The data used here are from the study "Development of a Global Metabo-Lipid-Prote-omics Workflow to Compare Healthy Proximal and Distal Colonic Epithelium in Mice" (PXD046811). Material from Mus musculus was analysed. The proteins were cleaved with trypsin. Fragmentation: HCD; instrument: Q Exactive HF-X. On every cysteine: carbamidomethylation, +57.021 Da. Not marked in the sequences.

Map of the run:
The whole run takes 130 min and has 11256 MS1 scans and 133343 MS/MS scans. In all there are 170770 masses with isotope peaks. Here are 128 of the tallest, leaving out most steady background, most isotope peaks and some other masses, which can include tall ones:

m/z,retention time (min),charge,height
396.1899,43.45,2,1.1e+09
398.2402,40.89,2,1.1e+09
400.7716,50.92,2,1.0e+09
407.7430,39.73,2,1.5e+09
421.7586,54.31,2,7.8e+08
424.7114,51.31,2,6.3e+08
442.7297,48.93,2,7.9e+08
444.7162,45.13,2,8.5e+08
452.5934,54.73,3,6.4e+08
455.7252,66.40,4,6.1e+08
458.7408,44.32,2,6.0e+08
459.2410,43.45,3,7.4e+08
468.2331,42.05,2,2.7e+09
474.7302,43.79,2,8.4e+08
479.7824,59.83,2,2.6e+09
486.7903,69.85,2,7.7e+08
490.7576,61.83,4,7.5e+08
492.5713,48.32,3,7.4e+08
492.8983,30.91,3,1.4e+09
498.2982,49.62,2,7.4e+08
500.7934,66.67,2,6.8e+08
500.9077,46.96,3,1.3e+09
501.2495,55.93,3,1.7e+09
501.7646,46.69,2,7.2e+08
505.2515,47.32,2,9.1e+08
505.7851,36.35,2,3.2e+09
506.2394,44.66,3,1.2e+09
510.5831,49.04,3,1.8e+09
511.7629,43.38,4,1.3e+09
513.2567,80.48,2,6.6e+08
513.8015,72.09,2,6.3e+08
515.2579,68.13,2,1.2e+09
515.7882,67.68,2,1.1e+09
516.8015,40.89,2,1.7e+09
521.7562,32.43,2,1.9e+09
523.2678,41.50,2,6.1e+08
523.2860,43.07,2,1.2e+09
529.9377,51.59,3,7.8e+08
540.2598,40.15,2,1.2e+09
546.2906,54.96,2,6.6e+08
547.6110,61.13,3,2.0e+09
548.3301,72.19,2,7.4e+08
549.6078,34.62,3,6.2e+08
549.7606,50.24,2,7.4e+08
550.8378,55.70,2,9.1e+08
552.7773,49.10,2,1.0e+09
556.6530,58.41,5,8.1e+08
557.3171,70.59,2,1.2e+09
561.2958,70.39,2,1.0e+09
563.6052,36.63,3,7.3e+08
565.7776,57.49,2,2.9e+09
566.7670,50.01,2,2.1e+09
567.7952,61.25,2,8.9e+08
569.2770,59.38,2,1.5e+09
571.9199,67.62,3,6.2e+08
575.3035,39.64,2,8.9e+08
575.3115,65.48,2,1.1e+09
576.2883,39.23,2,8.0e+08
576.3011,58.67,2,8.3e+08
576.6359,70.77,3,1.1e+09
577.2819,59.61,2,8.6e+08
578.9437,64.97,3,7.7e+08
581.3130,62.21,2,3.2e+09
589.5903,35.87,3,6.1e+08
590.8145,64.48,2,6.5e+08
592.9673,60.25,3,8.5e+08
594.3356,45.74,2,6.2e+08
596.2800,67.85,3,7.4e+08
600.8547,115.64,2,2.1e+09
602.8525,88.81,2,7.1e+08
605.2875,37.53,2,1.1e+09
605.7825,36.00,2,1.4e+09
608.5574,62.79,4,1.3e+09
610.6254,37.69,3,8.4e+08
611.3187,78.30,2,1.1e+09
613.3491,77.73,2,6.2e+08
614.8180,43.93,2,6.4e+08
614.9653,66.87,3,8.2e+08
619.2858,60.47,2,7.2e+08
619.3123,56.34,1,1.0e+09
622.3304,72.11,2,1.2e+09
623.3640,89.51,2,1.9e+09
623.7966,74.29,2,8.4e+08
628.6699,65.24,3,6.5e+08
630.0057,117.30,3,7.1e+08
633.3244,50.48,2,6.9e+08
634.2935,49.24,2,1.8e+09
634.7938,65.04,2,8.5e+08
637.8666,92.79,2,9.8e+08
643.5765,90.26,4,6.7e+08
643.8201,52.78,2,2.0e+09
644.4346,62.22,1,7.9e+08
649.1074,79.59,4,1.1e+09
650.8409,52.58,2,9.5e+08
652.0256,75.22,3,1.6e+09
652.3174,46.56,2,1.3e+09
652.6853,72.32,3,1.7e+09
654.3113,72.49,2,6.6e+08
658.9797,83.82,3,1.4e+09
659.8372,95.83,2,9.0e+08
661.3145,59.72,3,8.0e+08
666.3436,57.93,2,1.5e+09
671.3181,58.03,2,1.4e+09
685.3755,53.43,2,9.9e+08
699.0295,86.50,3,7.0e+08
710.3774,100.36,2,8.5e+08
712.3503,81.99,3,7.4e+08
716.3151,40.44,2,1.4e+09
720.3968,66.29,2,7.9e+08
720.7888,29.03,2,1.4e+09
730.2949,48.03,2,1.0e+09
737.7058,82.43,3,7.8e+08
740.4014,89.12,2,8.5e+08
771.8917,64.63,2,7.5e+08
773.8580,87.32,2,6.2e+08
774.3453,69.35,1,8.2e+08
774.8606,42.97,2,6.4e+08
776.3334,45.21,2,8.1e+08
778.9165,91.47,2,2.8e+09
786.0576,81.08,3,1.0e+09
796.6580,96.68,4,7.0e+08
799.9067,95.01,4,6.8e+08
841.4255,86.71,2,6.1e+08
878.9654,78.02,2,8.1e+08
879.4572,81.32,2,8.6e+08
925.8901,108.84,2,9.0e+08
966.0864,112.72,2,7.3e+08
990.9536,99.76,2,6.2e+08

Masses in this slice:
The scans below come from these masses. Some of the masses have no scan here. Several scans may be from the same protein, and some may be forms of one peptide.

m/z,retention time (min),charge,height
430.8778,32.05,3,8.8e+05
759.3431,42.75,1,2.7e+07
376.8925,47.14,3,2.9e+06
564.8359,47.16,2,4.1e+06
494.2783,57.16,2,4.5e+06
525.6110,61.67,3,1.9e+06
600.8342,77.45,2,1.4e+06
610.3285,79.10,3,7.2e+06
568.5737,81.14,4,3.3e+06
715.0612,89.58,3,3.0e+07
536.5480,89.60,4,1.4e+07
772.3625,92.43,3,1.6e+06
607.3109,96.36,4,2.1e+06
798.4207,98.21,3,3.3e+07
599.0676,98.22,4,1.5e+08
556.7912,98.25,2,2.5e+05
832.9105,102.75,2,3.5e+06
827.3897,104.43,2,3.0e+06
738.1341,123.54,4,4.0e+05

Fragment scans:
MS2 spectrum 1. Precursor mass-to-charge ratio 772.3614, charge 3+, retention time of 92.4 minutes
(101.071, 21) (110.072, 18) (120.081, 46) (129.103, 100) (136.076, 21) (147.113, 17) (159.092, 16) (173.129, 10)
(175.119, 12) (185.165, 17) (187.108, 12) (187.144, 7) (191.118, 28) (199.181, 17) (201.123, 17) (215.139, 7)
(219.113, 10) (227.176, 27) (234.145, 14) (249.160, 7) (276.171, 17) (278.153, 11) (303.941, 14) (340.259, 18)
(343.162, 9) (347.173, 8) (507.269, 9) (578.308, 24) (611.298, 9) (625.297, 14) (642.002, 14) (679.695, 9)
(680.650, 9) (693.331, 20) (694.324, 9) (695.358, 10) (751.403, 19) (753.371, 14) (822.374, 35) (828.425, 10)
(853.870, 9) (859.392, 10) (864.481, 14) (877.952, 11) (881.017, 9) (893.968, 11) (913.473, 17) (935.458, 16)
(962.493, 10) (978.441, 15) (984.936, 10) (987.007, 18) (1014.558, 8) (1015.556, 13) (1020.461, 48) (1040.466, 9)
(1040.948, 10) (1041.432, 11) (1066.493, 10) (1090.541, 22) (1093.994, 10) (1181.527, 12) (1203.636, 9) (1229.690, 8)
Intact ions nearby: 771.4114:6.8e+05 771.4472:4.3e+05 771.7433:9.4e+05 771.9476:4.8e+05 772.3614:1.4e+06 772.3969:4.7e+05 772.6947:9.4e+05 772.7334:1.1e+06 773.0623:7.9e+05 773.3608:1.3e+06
Labelled peaks: 1020.46 y17 2+, 120.08 immonium F, 822.37 y7, 578.31 y5, 101.07 immonium Q, 693.33 y6, 276.17 b2, 935.46 y8, 625.30 b10 2+, 175.12 y1, 1181.53 y10, 1066.49 y9, 859.39 b7, 1093.99 y18 2+, 507.27 y4, 347.17 y6 2+
Suggested sequence: KFPNQEDFKDMIEDAGFQR [very strong, 99%]
Protein: 2-methoxy-6-polyprenyl-1,4-benzoquinol methylase, mitochondrial (Coq5, Q9CXI0)

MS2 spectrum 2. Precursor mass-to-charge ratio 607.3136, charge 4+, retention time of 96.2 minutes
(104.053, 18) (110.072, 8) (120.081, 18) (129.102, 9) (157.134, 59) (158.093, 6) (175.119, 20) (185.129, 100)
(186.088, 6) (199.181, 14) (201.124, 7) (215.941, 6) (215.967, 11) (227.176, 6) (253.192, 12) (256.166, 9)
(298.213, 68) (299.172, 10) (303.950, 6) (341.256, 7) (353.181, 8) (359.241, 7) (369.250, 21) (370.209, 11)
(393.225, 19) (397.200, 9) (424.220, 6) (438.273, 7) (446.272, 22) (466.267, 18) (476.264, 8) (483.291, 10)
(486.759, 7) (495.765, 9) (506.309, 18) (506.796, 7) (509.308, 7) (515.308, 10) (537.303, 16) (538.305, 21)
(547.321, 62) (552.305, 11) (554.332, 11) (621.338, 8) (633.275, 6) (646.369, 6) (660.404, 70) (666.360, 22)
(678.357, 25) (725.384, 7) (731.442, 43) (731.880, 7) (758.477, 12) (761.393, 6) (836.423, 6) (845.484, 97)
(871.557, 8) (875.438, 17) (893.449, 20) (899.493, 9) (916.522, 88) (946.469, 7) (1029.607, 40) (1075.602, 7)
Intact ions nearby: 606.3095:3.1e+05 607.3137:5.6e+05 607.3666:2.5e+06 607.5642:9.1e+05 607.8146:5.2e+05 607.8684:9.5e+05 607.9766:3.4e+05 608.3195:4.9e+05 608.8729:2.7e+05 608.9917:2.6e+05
Labelled peaks: 678.36 y6, 666.36 b12 2+, 893.45 y9, 175.12 y1, 393.23 y3, 104.05 immonium M, 506.31 y4, 120.08 immonium F, 466.27 PLPGT internal, 875.44 y9-H2O, 552.31 b10 2+, 397.20 b3, 495.77 b9 2+, 621.34 y5, 110.07 immonium H, 731.88 b13 2+, 946.47 y10-H2O, 486.76 b9-H2O 2+, 761.39 y7-H2O, 186.09 AGG internal, 158.09 y1-NH3, 836.42 y8
Suggested sequence: KMHPLPGTQLLDMAGGTGDIAFR [very strong, 99%]
Protein: 2-methoxy-6-polyprenyl-1,4-benzoquinol methylase, mitochondrial (Coq5, Q9CXI0)
Probably co-isolated: ALLANALTSALR (2+), giving 185.13 b2, 298.21 b3, 359.24 y3, 369.25 b4, 446.27 y4, 483.29 b5, 547.32 y5, 554.33 b6, 660.40 y6, 731.44 y7, 845.48 y8, 916.52 y9, 1029.61 y10

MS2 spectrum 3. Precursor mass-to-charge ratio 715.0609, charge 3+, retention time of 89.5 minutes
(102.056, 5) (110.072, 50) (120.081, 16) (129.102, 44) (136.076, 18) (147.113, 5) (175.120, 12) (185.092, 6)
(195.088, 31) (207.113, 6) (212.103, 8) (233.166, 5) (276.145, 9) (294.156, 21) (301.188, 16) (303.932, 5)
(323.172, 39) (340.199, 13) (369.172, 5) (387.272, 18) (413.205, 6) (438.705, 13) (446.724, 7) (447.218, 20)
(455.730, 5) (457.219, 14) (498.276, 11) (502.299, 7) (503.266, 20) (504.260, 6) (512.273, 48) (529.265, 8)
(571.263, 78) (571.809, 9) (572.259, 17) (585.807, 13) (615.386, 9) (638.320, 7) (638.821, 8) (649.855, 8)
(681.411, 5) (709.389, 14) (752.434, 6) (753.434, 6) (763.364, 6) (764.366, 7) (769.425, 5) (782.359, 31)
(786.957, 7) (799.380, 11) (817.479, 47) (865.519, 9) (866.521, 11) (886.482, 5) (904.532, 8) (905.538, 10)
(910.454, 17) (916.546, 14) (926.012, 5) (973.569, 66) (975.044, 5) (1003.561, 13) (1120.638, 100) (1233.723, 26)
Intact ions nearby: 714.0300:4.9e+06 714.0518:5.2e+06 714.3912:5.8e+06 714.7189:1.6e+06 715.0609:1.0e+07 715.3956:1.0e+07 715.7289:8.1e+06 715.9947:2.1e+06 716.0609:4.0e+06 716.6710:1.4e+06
Labelled peaks: 1120.64 y10, 571.26 b5, 973.57 y9, 110.07 immonium H, 512.27 b9 2+, 817.48 y7, 195.09 b2, 782.36 b7, 1233.72 y11, 294.16 b3, 447.22 b8-NH3 2+, 503.27 b9-H2O 2+, 136.08 immonium Y, 387.27 y3, 910.45 b8, 120.08 immonium F, 916.55 y8, 709.39 parent-NH3 3+, 457.22 b4, 585.81 b10 2+, 1003.56 y18 2+, 340.20 PNK internal, 175.12 y1, 276.15 b3-H2O, 615.39 y5, 212.10 NP internal, 786.96 y14 2+, 446.72 b8-H2O 2+, 502.30 y4, 975.04 y17 2+, 681.41 y12 2+, 455.73 b8 2+
Suggested sequence: HGVYNPNKIFGVTTLDIVR [very strong, 99%]
Protein: Malate dehydrogenase, mitochondrial (Mdh2, P08249)

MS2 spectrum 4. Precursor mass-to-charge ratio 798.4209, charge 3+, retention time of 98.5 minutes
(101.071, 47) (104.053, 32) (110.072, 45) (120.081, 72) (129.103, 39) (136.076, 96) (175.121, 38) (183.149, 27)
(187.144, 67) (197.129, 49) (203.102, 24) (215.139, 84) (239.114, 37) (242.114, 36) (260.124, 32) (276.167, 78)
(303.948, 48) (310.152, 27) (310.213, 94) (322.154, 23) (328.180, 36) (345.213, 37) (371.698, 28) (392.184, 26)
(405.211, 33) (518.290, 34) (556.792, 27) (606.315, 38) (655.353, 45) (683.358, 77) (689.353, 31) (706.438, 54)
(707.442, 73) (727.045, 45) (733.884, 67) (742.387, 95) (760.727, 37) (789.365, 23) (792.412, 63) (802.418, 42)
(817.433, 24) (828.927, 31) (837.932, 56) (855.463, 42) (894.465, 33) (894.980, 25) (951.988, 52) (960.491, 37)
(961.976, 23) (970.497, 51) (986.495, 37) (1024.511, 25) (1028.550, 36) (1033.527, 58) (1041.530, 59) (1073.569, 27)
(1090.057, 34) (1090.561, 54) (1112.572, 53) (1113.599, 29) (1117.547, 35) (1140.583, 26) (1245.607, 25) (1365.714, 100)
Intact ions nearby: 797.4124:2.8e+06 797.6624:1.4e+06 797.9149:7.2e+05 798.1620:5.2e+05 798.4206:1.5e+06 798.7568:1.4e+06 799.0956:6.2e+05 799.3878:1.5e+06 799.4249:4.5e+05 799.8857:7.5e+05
Labelled peaks: 1365.71 y13, 136.08 immonium Y, 742.39 y6, 310.21 b3-H2O, 215.14 b2, 276.17 y2, 683.36 y13 2+, 187.14 a2, 733.88 y14 2+, 792.41 parent-H2O 3+, 1041.53 y9, 1033.53 y19 2+, 837.93 y16 2+, 1090.56 y20 2+ isotope, 1112.57 y10, 951.99 y18 2+, 970.50 y8, 197.13 b2-H2O, 655.35 y5, 110.07 immonium H, 727.05 y20 3+, 855.46 y7, 802.42 y15 2+, 175.12 y1, 606.32 b5, 760.73 y21 3+, 239.11 HT internal, 1028.55 b9, 328.18 y5 2+, 518.29 y4, 1090.06 y20 2+, 894.47 y17 2+, 405.21 y3, 828.93 y16-H2O 2+, 689.35 y19 3+, 371.70 y6 2+, 556.79 y10 2+, 310.15 AHT internal, 1140.58 y21 2+, 392.18 LYD internal, 1024.51 y9-NH3, 817.43 b16-H2O 2+
Suggested sequence: LTLYDIAHTPGVAADLSHIETR [very strong, 99%]
Protein: Malate dehydrogenase, mitochondrial (Mdh2, P08249)

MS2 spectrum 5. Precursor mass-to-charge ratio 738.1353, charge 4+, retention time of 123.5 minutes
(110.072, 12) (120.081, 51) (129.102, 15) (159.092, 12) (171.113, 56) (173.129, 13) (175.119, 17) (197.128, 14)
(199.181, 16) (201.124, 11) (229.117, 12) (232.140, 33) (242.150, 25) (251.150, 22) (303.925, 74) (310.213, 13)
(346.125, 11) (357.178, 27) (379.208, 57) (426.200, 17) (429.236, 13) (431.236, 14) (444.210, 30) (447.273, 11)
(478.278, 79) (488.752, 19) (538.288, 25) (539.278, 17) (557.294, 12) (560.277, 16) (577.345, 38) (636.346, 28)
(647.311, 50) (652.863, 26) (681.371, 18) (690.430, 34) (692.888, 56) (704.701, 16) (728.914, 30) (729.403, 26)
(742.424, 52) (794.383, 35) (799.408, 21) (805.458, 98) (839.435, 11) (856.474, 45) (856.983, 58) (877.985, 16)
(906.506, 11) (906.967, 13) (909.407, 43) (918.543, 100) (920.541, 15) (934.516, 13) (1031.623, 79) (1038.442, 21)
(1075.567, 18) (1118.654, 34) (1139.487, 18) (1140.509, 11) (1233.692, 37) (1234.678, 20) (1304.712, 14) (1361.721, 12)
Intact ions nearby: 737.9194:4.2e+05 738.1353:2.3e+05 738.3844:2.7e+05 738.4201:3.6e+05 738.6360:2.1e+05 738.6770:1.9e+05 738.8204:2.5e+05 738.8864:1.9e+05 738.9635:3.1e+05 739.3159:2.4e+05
Labelled peaks: 478.28 LQHV internal, 856.98 b15 2+ isotope, 379.21 LQH internal, 692.89 b12 2+, 742.42 b13 2+, 120.08 immonium F, 647.31 y6, 856.47 b15 2+, 909.41 y8, 794.38 y7, 636.35 b11 2+, 538.29 b9 2+, 251.15 b2, 1038.44 y9, 488.75 b8 2+, 1139.49 y10, 1075.57 b9, 175.12 y1, 560.28 y5, 431.24 y4, 310.21 PVL internal, 429.24 LDVT internal, 110.07 immonium H, 346.13 TED internal, 839.44 b7
Suggested sequence: LHFEALQHVPVLVLDVTEDFSENAAR [very strong, 99%]
Protein: Deoxyguanosine kinase, mitochondrial (Dguok, Q9QX60)

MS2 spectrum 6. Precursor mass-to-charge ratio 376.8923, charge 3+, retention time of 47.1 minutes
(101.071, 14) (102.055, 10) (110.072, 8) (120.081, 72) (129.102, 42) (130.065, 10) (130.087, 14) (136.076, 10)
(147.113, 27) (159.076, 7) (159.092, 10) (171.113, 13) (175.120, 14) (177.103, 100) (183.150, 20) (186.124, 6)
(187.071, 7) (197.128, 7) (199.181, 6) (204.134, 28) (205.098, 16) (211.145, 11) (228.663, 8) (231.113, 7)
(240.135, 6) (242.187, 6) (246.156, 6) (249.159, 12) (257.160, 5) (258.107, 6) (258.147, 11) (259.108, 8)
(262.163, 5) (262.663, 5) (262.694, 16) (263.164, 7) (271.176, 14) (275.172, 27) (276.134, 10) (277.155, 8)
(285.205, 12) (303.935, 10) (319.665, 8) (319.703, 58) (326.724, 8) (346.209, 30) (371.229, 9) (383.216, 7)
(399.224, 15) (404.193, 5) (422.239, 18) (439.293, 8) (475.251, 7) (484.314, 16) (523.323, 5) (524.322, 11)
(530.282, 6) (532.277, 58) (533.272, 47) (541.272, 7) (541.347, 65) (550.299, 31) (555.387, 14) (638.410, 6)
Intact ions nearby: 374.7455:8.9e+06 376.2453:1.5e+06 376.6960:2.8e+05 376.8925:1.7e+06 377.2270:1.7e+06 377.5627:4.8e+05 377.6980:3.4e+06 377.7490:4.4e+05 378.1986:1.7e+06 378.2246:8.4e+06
Labelled peaks: 532.28 y6, 129.10 y1-H2O, 346.21 y4, 204.13 y2, 147.11 y1, 275.17 y3, 484.31 b4, 130.09 y1-NH3, 258.15 y3-NH3, 102.06 immonium E, 371.23 b3, 475.25 y5, 258.11 GEA internal, 186.12 y2-H2O, 242.19 b2, 257.16 y3-H2O
Suggested sequence: LKELIGEAAGK [very strong, 99%]
Protein: Argininosuccinate lyase (Asl, Q91YI0)

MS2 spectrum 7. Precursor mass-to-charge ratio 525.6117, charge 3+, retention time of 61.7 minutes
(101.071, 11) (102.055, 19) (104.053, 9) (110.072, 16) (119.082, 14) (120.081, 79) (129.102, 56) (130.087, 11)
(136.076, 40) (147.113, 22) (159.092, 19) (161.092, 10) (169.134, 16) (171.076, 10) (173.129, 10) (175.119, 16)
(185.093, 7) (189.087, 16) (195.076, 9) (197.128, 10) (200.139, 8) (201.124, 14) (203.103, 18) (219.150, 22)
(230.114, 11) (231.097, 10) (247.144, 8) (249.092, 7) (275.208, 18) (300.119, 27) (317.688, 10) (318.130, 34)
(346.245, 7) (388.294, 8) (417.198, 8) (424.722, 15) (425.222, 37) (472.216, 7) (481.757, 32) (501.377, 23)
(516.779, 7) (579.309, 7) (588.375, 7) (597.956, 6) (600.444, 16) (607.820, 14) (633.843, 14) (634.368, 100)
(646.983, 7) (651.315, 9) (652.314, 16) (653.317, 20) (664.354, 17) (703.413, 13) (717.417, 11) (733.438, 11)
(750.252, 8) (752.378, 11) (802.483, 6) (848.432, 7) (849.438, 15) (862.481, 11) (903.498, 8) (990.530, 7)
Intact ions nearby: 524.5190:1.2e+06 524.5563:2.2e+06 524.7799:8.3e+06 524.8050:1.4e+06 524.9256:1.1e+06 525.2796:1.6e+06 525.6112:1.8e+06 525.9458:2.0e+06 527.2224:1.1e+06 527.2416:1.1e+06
Labelled peaks: 129.10 y1-H2O, 147.11 y1, 159.09 immonium W, 102.06 immonium E, 275.21 y2, 664.35 y11-H2O 2+, 717.42 y6, 230.11 b2, 130.09 y1-NH3, 101.07 immonium Q, 903.50 y7, 588.38 y5, 990.53 y8, 346.25 y3, 472.22 b4
Suggested sequence: TQQNLSWEEIAKK [strong, 90%]
Protein: 2-methoxy-6-polyprenyl-1,4-benzoquinol methylase, mitochondrial (Coq5, Q9CXI0)

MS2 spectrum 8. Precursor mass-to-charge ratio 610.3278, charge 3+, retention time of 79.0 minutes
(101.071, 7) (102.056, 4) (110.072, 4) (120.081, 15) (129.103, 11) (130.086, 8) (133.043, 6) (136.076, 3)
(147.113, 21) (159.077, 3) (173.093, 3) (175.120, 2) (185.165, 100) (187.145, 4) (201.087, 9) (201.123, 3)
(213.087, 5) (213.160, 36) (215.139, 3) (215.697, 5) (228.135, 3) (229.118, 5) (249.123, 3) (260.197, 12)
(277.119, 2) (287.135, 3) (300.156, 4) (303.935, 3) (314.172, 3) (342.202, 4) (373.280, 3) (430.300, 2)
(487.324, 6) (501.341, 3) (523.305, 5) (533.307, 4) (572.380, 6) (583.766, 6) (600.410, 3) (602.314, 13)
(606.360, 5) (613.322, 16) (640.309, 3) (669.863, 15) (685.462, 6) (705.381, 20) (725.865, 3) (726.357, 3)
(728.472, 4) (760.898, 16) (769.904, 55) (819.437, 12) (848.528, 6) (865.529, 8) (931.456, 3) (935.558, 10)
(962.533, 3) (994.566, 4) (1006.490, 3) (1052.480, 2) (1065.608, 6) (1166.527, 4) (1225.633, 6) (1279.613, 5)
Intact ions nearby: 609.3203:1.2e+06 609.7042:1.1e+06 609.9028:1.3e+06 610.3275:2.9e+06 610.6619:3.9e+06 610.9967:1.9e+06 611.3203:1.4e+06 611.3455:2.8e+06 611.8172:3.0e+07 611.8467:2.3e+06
Labelled peaks: 147.11 y1, 260.20 y2, 129.10 y1-H2O, 935.56 y9, 130.09 y1-NH3, 101.07 immonium Q, 685.46 y7, 848.53 y8, 572.38 y6, 523.31 y10-H2O 2+, 187.15 y3 2+, 136.08 immonium Y, 373.28 y3, 501.34 y5, 430.30 y4
Suggested sequence: M[Oxidation]GSWKTGQSYLAAGLLK picked at isotope +2 [strong, 90%]
Protein: Peroxisomal trans-2-enoyl-CoA reductase (Pecr, Q99MZ7)

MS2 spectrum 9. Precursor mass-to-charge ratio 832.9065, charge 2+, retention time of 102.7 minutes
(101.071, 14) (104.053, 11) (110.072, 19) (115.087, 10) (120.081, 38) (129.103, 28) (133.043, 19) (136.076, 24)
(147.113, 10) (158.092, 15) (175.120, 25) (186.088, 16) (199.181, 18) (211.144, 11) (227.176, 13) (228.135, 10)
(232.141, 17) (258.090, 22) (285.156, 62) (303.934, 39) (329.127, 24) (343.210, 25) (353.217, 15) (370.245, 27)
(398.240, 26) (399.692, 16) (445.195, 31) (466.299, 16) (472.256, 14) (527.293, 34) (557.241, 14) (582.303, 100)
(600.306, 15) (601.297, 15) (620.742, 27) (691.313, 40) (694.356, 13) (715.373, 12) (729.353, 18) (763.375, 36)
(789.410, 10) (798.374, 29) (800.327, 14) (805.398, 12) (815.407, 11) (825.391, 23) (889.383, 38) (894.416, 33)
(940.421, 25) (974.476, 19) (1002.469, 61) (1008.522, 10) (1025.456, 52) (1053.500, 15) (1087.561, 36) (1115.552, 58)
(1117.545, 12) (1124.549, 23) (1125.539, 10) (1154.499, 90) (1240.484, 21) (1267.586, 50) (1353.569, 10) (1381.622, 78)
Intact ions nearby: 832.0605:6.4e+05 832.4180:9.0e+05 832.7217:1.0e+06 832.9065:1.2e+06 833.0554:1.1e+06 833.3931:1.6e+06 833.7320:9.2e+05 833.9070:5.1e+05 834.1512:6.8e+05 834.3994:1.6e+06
Labelled peaks: 582.30 y5-H2O, 1154.50 y9, 285.16 b3, 1025.46 y8, 1267.59 y10, 763.38 y6, 894.42 y7, 370.25 a4, 398.24 b4, 175.12 y1, 343.21 y3, 136.08 immonium Y, 158.09 y1-NH3, 600.31 y5, 472.26 y4, 101.07 immonium Q, 104.05 immonium M
Suggested sequence: LGNLLEMMYQEPAR [strong, 90%]
Protein: Deoxyguanosine kinase, mitochondrial (Dguok, Q9QX60)

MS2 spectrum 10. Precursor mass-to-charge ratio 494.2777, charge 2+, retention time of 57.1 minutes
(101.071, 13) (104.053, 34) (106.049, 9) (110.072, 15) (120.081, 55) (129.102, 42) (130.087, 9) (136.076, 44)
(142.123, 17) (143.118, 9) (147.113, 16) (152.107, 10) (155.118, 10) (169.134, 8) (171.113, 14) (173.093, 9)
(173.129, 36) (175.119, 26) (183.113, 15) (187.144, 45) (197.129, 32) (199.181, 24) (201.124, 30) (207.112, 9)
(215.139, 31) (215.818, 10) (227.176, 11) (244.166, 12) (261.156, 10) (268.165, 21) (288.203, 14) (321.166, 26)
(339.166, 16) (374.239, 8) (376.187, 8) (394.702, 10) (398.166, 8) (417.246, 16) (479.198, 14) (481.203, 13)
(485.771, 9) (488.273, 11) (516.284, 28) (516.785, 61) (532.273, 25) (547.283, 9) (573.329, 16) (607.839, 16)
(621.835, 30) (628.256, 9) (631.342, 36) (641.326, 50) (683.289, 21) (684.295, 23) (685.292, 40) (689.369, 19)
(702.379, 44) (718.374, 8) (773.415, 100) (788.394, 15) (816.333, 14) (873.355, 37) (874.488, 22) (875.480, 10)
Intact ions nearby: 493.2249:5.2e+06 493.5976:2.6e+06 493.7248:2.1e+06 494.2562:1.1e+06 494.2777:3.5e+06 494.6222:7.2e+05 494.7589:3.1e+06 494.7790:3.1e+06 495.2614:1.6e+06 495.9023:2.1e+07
Labelled peaks: 773.42 y7, 187.14 a2, 702.38 y6, 631.34 y5, 197.13 b2-H2O, 215.14 b2, 175.12 y1, 532.27 y4, 268.17 b3-H2O, 417.25 y3, 288.20 y2
Suggested sequence: LTAAVDELR [very strong, 99%]
Protein: Peroxisomal trans-2-enoyl-CoA reductase (Pecr, Q99MZ7)

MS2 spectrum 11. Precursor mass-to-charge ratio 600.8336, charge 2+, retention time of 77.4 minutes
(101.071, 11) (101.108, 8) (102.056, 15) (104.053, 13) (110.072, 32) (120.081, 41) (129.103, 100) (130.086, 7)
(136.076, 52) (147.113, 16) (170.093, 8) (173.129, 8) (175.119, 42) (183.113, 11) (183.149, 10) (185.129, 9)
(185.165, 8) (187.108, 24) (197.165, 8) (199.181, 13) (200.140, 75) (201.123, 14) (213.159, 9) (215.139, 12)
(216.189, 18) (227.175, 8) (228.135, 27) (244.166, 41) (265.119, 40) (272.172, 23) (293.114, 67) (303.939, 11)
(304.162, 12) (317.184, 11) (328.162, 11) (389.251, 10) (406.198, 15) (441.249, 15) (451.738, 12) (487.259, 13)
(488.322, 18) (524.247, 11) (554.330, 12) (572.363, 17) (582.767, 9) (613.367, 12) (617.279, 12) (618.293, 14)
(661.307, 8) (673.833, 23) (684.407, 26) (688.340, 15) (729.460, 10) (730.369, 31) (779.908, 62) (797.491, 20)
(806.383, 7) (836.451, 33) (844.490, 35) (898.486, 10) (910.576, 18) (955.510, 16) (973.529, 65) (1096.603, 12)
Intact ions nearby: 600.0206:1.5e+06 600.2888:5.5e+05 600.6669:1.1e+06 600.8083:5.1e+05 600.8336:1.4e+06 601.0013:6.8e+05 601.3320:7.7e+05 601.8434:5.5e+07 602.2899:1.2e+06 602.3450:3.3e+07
Labelled peaks: 200.14 a2, 973.53 y8, 175.12 y1, 844.49 y7, 228.14 b2, 488.32 y4, 955.51 y8-H2O, 102.06 immonium E, 101.07 immonium Q, 729.46 y6
Suggested sequence: NLEDQITLVR [very strong, 99%]
Protein: Syncoilin (Sync, Q9EPM5)

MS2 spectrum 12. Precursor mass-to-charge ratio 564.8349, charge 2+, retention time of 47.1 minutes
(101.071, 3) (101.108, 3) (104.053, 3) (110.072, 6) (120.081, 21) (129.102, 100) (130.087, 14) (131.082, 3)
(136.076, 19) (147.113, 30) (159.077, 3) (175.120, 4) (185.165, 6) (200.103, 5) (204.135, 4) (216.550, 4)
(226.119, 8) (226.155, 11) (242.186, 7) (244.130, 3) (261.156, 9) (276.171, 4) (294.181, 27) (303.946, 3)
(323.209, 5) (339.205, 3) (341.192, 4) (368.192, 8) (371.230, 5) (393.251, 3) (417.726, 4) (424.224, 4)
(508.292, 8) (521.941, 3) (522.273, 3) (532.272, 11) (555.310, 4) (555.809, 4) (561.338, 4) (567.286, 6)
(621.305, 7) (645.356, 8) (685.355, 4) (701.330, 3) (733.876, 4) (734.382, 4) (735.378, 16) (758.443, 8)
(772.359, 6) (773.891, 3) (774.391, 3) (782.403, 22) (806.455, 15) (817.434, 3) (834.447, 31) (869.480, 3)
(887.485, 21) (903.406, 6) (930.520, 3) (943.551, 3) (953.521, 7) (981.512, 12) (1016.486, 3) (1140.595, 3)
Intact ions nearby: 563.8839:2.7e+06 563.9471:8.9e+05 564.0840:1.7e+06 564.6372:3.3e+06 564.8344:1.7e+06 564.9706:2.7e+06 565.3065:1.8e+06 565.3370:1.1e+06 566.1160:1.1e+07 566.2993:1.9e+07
The same neutral mass as scan 6, in a different charge state and at about the same time. The peaks in common include that scan's b2, b3, y1, y2 and y6.
Labelled peaks: 129.10 y1-H2O, 147.11 y1, 887.49 y9, 130.09 y1-NH3, 532.27 y6, 758.44 y8, 645.36 y7, 508.29 y10 2+, 242.19 b2, 371.23 b3, 200.10 AAG internal, 204.14 y2, 869.48 y9-H2O, 101.11 immonium K
Suggested sequence: LKELIGEAAGK [very strong, 99%]
Protein: Argininosuccinate lyase (Asl, Q91YI0)
Probably co-isolated: KPPKPQLMANYYNK (3+), giving 226.16 b2, 261.16 y2, 323.21 b3, 701.33 y5, 772.36 y6, 903.41 y7, 1016.49 y8

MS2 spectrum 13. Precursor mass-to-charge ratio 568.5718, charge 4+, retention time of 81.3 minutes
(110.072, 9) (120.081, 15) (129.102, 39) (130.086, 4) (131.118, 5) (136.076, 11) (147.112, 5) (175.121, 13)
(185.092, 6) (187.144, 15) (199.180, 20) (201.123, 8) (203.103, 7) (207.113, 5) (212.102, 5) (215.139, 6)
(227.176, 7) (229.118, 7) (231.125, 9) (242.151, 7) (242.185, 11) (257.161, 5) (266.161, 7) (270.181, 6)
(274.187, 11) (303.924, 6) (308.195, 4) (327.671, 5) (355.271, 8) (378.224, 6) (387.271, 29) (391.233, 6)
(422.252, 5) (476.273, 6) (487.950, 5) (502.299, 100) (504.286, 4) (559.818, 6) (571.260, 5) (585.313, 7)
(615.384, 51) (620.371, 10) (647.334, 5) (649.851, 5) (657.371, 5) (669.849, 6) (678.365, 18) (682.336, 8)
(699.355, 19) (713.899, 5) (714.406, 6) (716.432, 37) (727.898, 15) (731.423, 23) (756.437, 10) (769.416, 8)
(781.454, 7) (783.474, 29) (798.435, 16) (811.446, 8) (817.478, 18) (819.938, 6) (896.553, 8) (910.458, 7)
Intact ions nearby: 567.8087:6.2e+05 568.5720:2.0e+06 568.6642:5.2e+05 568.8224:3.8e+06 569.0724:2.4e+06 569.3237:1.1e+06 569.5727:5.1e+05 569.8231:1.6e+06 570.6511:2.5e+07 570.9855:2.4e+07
Against scan 3, the neutral mass is about 128.10 Da heavier. Shared peaks include that scan's y1, y3, y4, y5 and y7. Moved by the same mass, divided by the ion's charge: that scan's b3 to 422.25 (b4 here), b4 to 585.31 (b5 here), b5 to 699.36 (b6 here), b7 to 910.46 (b8 here), b10 2+ to 649.85 (b11 2+ here).
Labelled peaks: 502.30 y4, 615.38 y5, 716.43 y6, 387.27 y3, 699.36 b6, 817.48 y7, 678.37 b12 2+, 187.14 TL-CO internal, 120.08 immonium F, 727.90 b13 2+, 175.12 y1, 136.08 immonium Y, 274.19 y2, 242.19 KI internal, 110.07 immonium H, 769.42 b14-H2O 2+, 682.34 b6-NH3, 201.12 VT internal, 203.10 TT internal, 266.16 b2, 585.31 b5, 229.12 LD internal, 910.46 b8, 185.09 TT-H2O internal, 819.94 b15-H2O 2+, 669.85 b12-NH3 2+, 215.14 TL internal, 422.25 b4, 212.10 NP internal, 649.85 b11 2+, 257.16 y2-NH3, 657.37 PNKIFG internal, 308.20 y5 2+
Suggested sequence: KHGVYNPNKIFGVTTLDIVR [very strong, 99%]
Protein: Malate dehydrogenase, mitochondrial (Mdh2, P08249)

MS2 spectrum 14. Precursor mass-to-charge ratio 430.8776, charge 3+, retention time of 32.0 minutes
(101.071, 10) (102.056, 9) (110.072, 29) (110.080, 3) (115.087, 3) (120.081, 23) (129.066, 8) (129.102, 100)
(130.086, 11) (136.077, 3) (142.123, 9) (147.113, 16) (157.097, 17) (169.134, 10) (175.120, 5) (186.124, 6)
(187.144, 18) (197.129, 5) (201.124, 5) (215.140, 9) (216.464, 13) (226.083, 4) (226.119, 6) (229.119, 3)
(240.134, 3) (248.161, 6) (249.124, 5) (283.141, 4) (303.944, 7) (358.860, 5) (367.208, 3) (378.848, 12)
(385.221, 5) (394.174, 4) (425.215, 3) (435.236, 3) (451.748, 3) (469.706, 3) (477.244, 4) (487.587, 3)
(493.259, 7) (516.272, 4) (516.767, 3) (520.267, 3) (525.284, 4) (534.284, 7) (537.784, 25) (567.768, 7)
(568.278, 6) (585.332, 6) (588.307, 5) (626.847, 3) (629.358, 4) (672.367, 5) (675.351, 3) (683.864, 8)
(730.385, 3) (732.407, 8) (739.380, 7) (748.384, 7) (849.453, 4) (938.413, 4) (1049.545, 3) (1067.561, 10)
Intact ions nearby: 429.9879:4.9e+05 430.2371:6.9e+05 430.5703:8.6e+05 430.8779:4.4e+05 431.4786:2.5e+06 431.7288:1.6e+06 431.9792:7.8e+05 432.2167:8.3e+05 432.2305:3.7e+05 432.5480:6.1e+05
Labelled peaks: 129.10 a2, 157.10 b2, 147.11 y1, 378.85 y9 3+, 130.09 y1-NH3, 102.06 immonium E, 567.77 y9 2+, 938.41 y7, 469.71 y7 2+
Suggested sequence: GVPVCKEENMK [strong, 90%]
Protein: Activator of 90 kDa heat shock protein ATPase homolog 2 (Ahsa2, Q8N9S3)
Probably co-isolated: AGVENGKPTHFTVHTK (4+), giving 129.07 b2, 248.16 y2, 385.22 y3, 585.33 y5, 732.41 y6, 1067.56 y9

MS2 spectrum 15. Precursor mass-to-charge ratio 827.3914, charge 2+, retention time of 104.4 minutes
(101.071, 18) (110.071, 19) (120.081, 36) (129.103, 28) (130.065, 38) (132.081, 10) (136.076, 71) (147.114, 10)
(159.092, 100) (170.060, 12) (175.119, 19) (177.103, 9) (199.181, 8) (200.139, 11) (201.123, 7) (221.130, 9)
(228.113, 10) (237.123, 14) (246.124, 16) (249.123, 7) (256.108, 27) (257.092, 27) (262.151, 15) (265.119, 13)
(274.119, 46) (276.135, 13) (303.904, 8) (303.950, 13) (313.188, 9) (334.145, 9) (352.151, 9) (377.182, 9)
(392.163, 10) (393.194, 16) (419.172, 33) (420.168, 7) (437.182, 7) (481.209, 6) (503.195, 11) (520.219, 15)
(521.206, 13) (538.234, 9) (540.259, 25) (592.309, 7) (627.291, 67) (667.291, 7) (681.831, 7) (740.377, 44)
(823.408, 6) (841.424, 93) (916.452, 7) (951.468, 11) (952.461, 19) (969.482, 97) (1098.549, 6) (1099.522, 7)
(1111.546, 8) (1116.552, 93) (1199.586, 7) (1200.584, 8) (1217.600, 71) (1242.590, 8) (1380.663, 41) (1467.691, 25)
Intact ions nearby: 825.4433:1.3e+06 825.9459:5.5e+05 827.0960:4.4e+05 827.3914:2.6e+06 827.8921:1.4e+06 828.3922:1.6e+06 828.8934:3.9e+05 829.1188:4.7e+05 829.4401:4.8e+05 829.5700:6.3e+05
Labelled peaks: 159.09 immonium W, 969.48 y8, 841.42 y7, 1116.55 y9, 136.08 immonium Y, 1217.60 y10, 627.29 y5, 274.12 b2, 740.38 y6, 1380.66 y11, 120.08 immonium F, 419.17 b3-H2O, 256.11 b2-H2O, 1467.69 y12, 540.26 y4, 175.12 y1, 952.46 y8-NH3, 101.07 immonium Q, 246.12 a2, 393.19 y3, 262.15 y2, 520.22 b4-H2O, 237.12 YT-CO internal, 276.14 FQ internal, 265.12 YT internal, 951.47 y8-H2O, 352.15 SYT internal, 377.18 TFQ internal, 538.23 b4, 221.13 TF-CO internal, 1200.58 y10-NH3, 201.12 LS internal, 437.18 b3, 249.12 TF internal, 681.83 y11-H2O 2+, 1099.52 y9-NH3, 667.29 b5-H2O, 1199.59 y10-H2O, 823.41 y7-H2O, 1098.55 y9-H2O
Suggested sequence: WSYTFQTLSFMSR [very strong, 99%]
Protein: Deoxyguanosine kinase, mitochondrial (Dguok, Q9QX60)

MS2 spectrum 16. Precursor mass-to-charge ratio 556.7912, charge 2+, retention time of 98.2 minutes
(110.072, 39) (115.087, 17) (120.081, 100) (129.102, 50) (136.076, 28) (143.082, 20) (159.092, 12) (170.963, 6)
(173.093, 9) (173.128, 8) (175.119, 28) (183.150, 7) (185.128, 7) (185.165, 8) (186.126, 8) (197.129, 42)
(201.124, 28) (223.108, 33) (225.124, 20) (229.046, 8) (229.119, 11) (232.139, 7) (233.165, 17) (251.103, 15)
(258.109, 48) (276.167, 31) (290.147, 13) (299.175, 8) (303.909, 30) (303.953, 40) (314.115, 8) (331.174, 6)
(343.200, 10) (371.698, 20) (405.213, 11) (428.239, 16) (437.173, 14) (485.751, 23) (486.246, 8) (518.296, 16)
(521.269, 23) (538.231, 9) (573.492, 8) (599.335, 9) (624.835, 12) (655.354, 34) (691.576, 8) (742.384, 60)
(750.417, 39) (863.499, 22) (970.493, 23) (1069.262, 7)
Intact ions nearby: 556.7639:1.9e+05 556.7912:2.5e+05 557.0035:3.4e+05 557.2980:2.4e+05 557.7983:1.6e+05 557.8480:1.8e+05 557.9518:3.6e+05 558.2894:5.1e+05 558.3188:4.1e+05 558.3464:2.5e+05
Compared with scan 4, this peptide measures about 1280.67 Da lighter. The peaks in common include that scan's y1, y2, y3, y4, y5, y6, y6 2+ and y8.
Labelled peaks: 742.38 y6, 258.11 b3, 110.07 immonium H, 655.35 y5, 276.17 y2, 175.12 y1, 485.75 y8 2+, 521.27 y9 2+, 970.49 y8, 143.08 b2, 371.70 y6 2+, 115.09 a2, 518.30 y4, 428.24 y7 2+, 405.21 y3
Suggested sequence: AADLSHIETR [very strong, 99%]
Protein: Malate dehydrogenase, mitochondrial (Mdh2, P08249)

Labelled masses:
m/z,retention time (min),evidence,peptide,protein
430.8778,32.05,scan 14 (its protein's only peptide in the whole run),GVPVCKEENMK,Ahsa2 (rests on one peptide)
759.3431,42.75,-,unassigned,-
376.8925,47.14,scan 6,LKELIGEAAGK,Asl
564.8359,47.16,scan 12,LKELIGEAAGK,Asl
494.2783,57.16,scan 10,LTAAVDELR,Pecr
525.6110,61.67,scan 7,TQQNLSWEEIAKK,Coq5
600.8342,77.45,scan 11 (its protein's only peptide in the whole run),NLEDQITLVR,Sync (rests on one peptide)
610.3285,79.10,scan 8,M[Oxidation]GSWKTGQSYLAAGLLK picked at isotope +2,Pecr
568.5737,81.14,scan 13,KHGVYNPNKIFGVTTLDIVR,Mdh2
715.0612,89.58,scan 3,HGVYNPNKIFGVTTLDIVR,Mdh2
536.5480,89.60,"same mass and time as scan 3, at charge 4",HGVYNPNKIFGVTTLDIVR,Mdh2
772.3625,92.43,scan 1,KFPNQEDFKDMIEDAGFQR,Coq5
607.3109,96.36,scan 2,KMHPLPGTQLLDMAGGTGDIAFR,Coq5
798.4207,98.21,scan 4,LTLYDIAHTPGVAADLSHIETR,Mdh2
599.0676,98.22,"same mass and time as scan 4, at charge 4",LTLYDIAHTPGVAADLSHIETR,Mdh2
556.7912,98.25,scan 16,AADLSHIETR,Mdh2
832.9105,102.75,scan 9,LGNLLEMMYQEPAR,Dguok
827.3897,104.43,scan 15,WSYTFQTLSFMSR,Dguok
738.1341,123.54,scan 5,LHFEALQHVPVLVLDVTEDFSENAAR,Dguok

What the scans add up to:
- Scans 1, 2 and 7: 3 peptides of 2-methoxy-6-polyprenyl-1,4-benzoquinol methylase, mitochondrial (Coq5, Q9CXI0). These scans cover residues 101-123, 142-154 and 290-308 of its 327 residues.
- Scans 3, 4, 13 and 16: 4 peptides of Malate dehydrogenase, mitochondrial (Mdh2, P08249). These scans cover residues 53-74 and 157-176 of its 338 residues.
- Scans 5, 9 and 15: 3 peptides of Deoxyguanosine kinase, mitochondrial (Dguok, Q9QX60). These scans cover residues 92-118 and 237-262 of its 277 residues.
- Scans 8 and 10: 2 peptides of Peroxisomal trans-2-enoyl-CoA reductase (Pecr, Q99MZ7). These scans cover residues 1-17 and 55-63 of its 303 residues.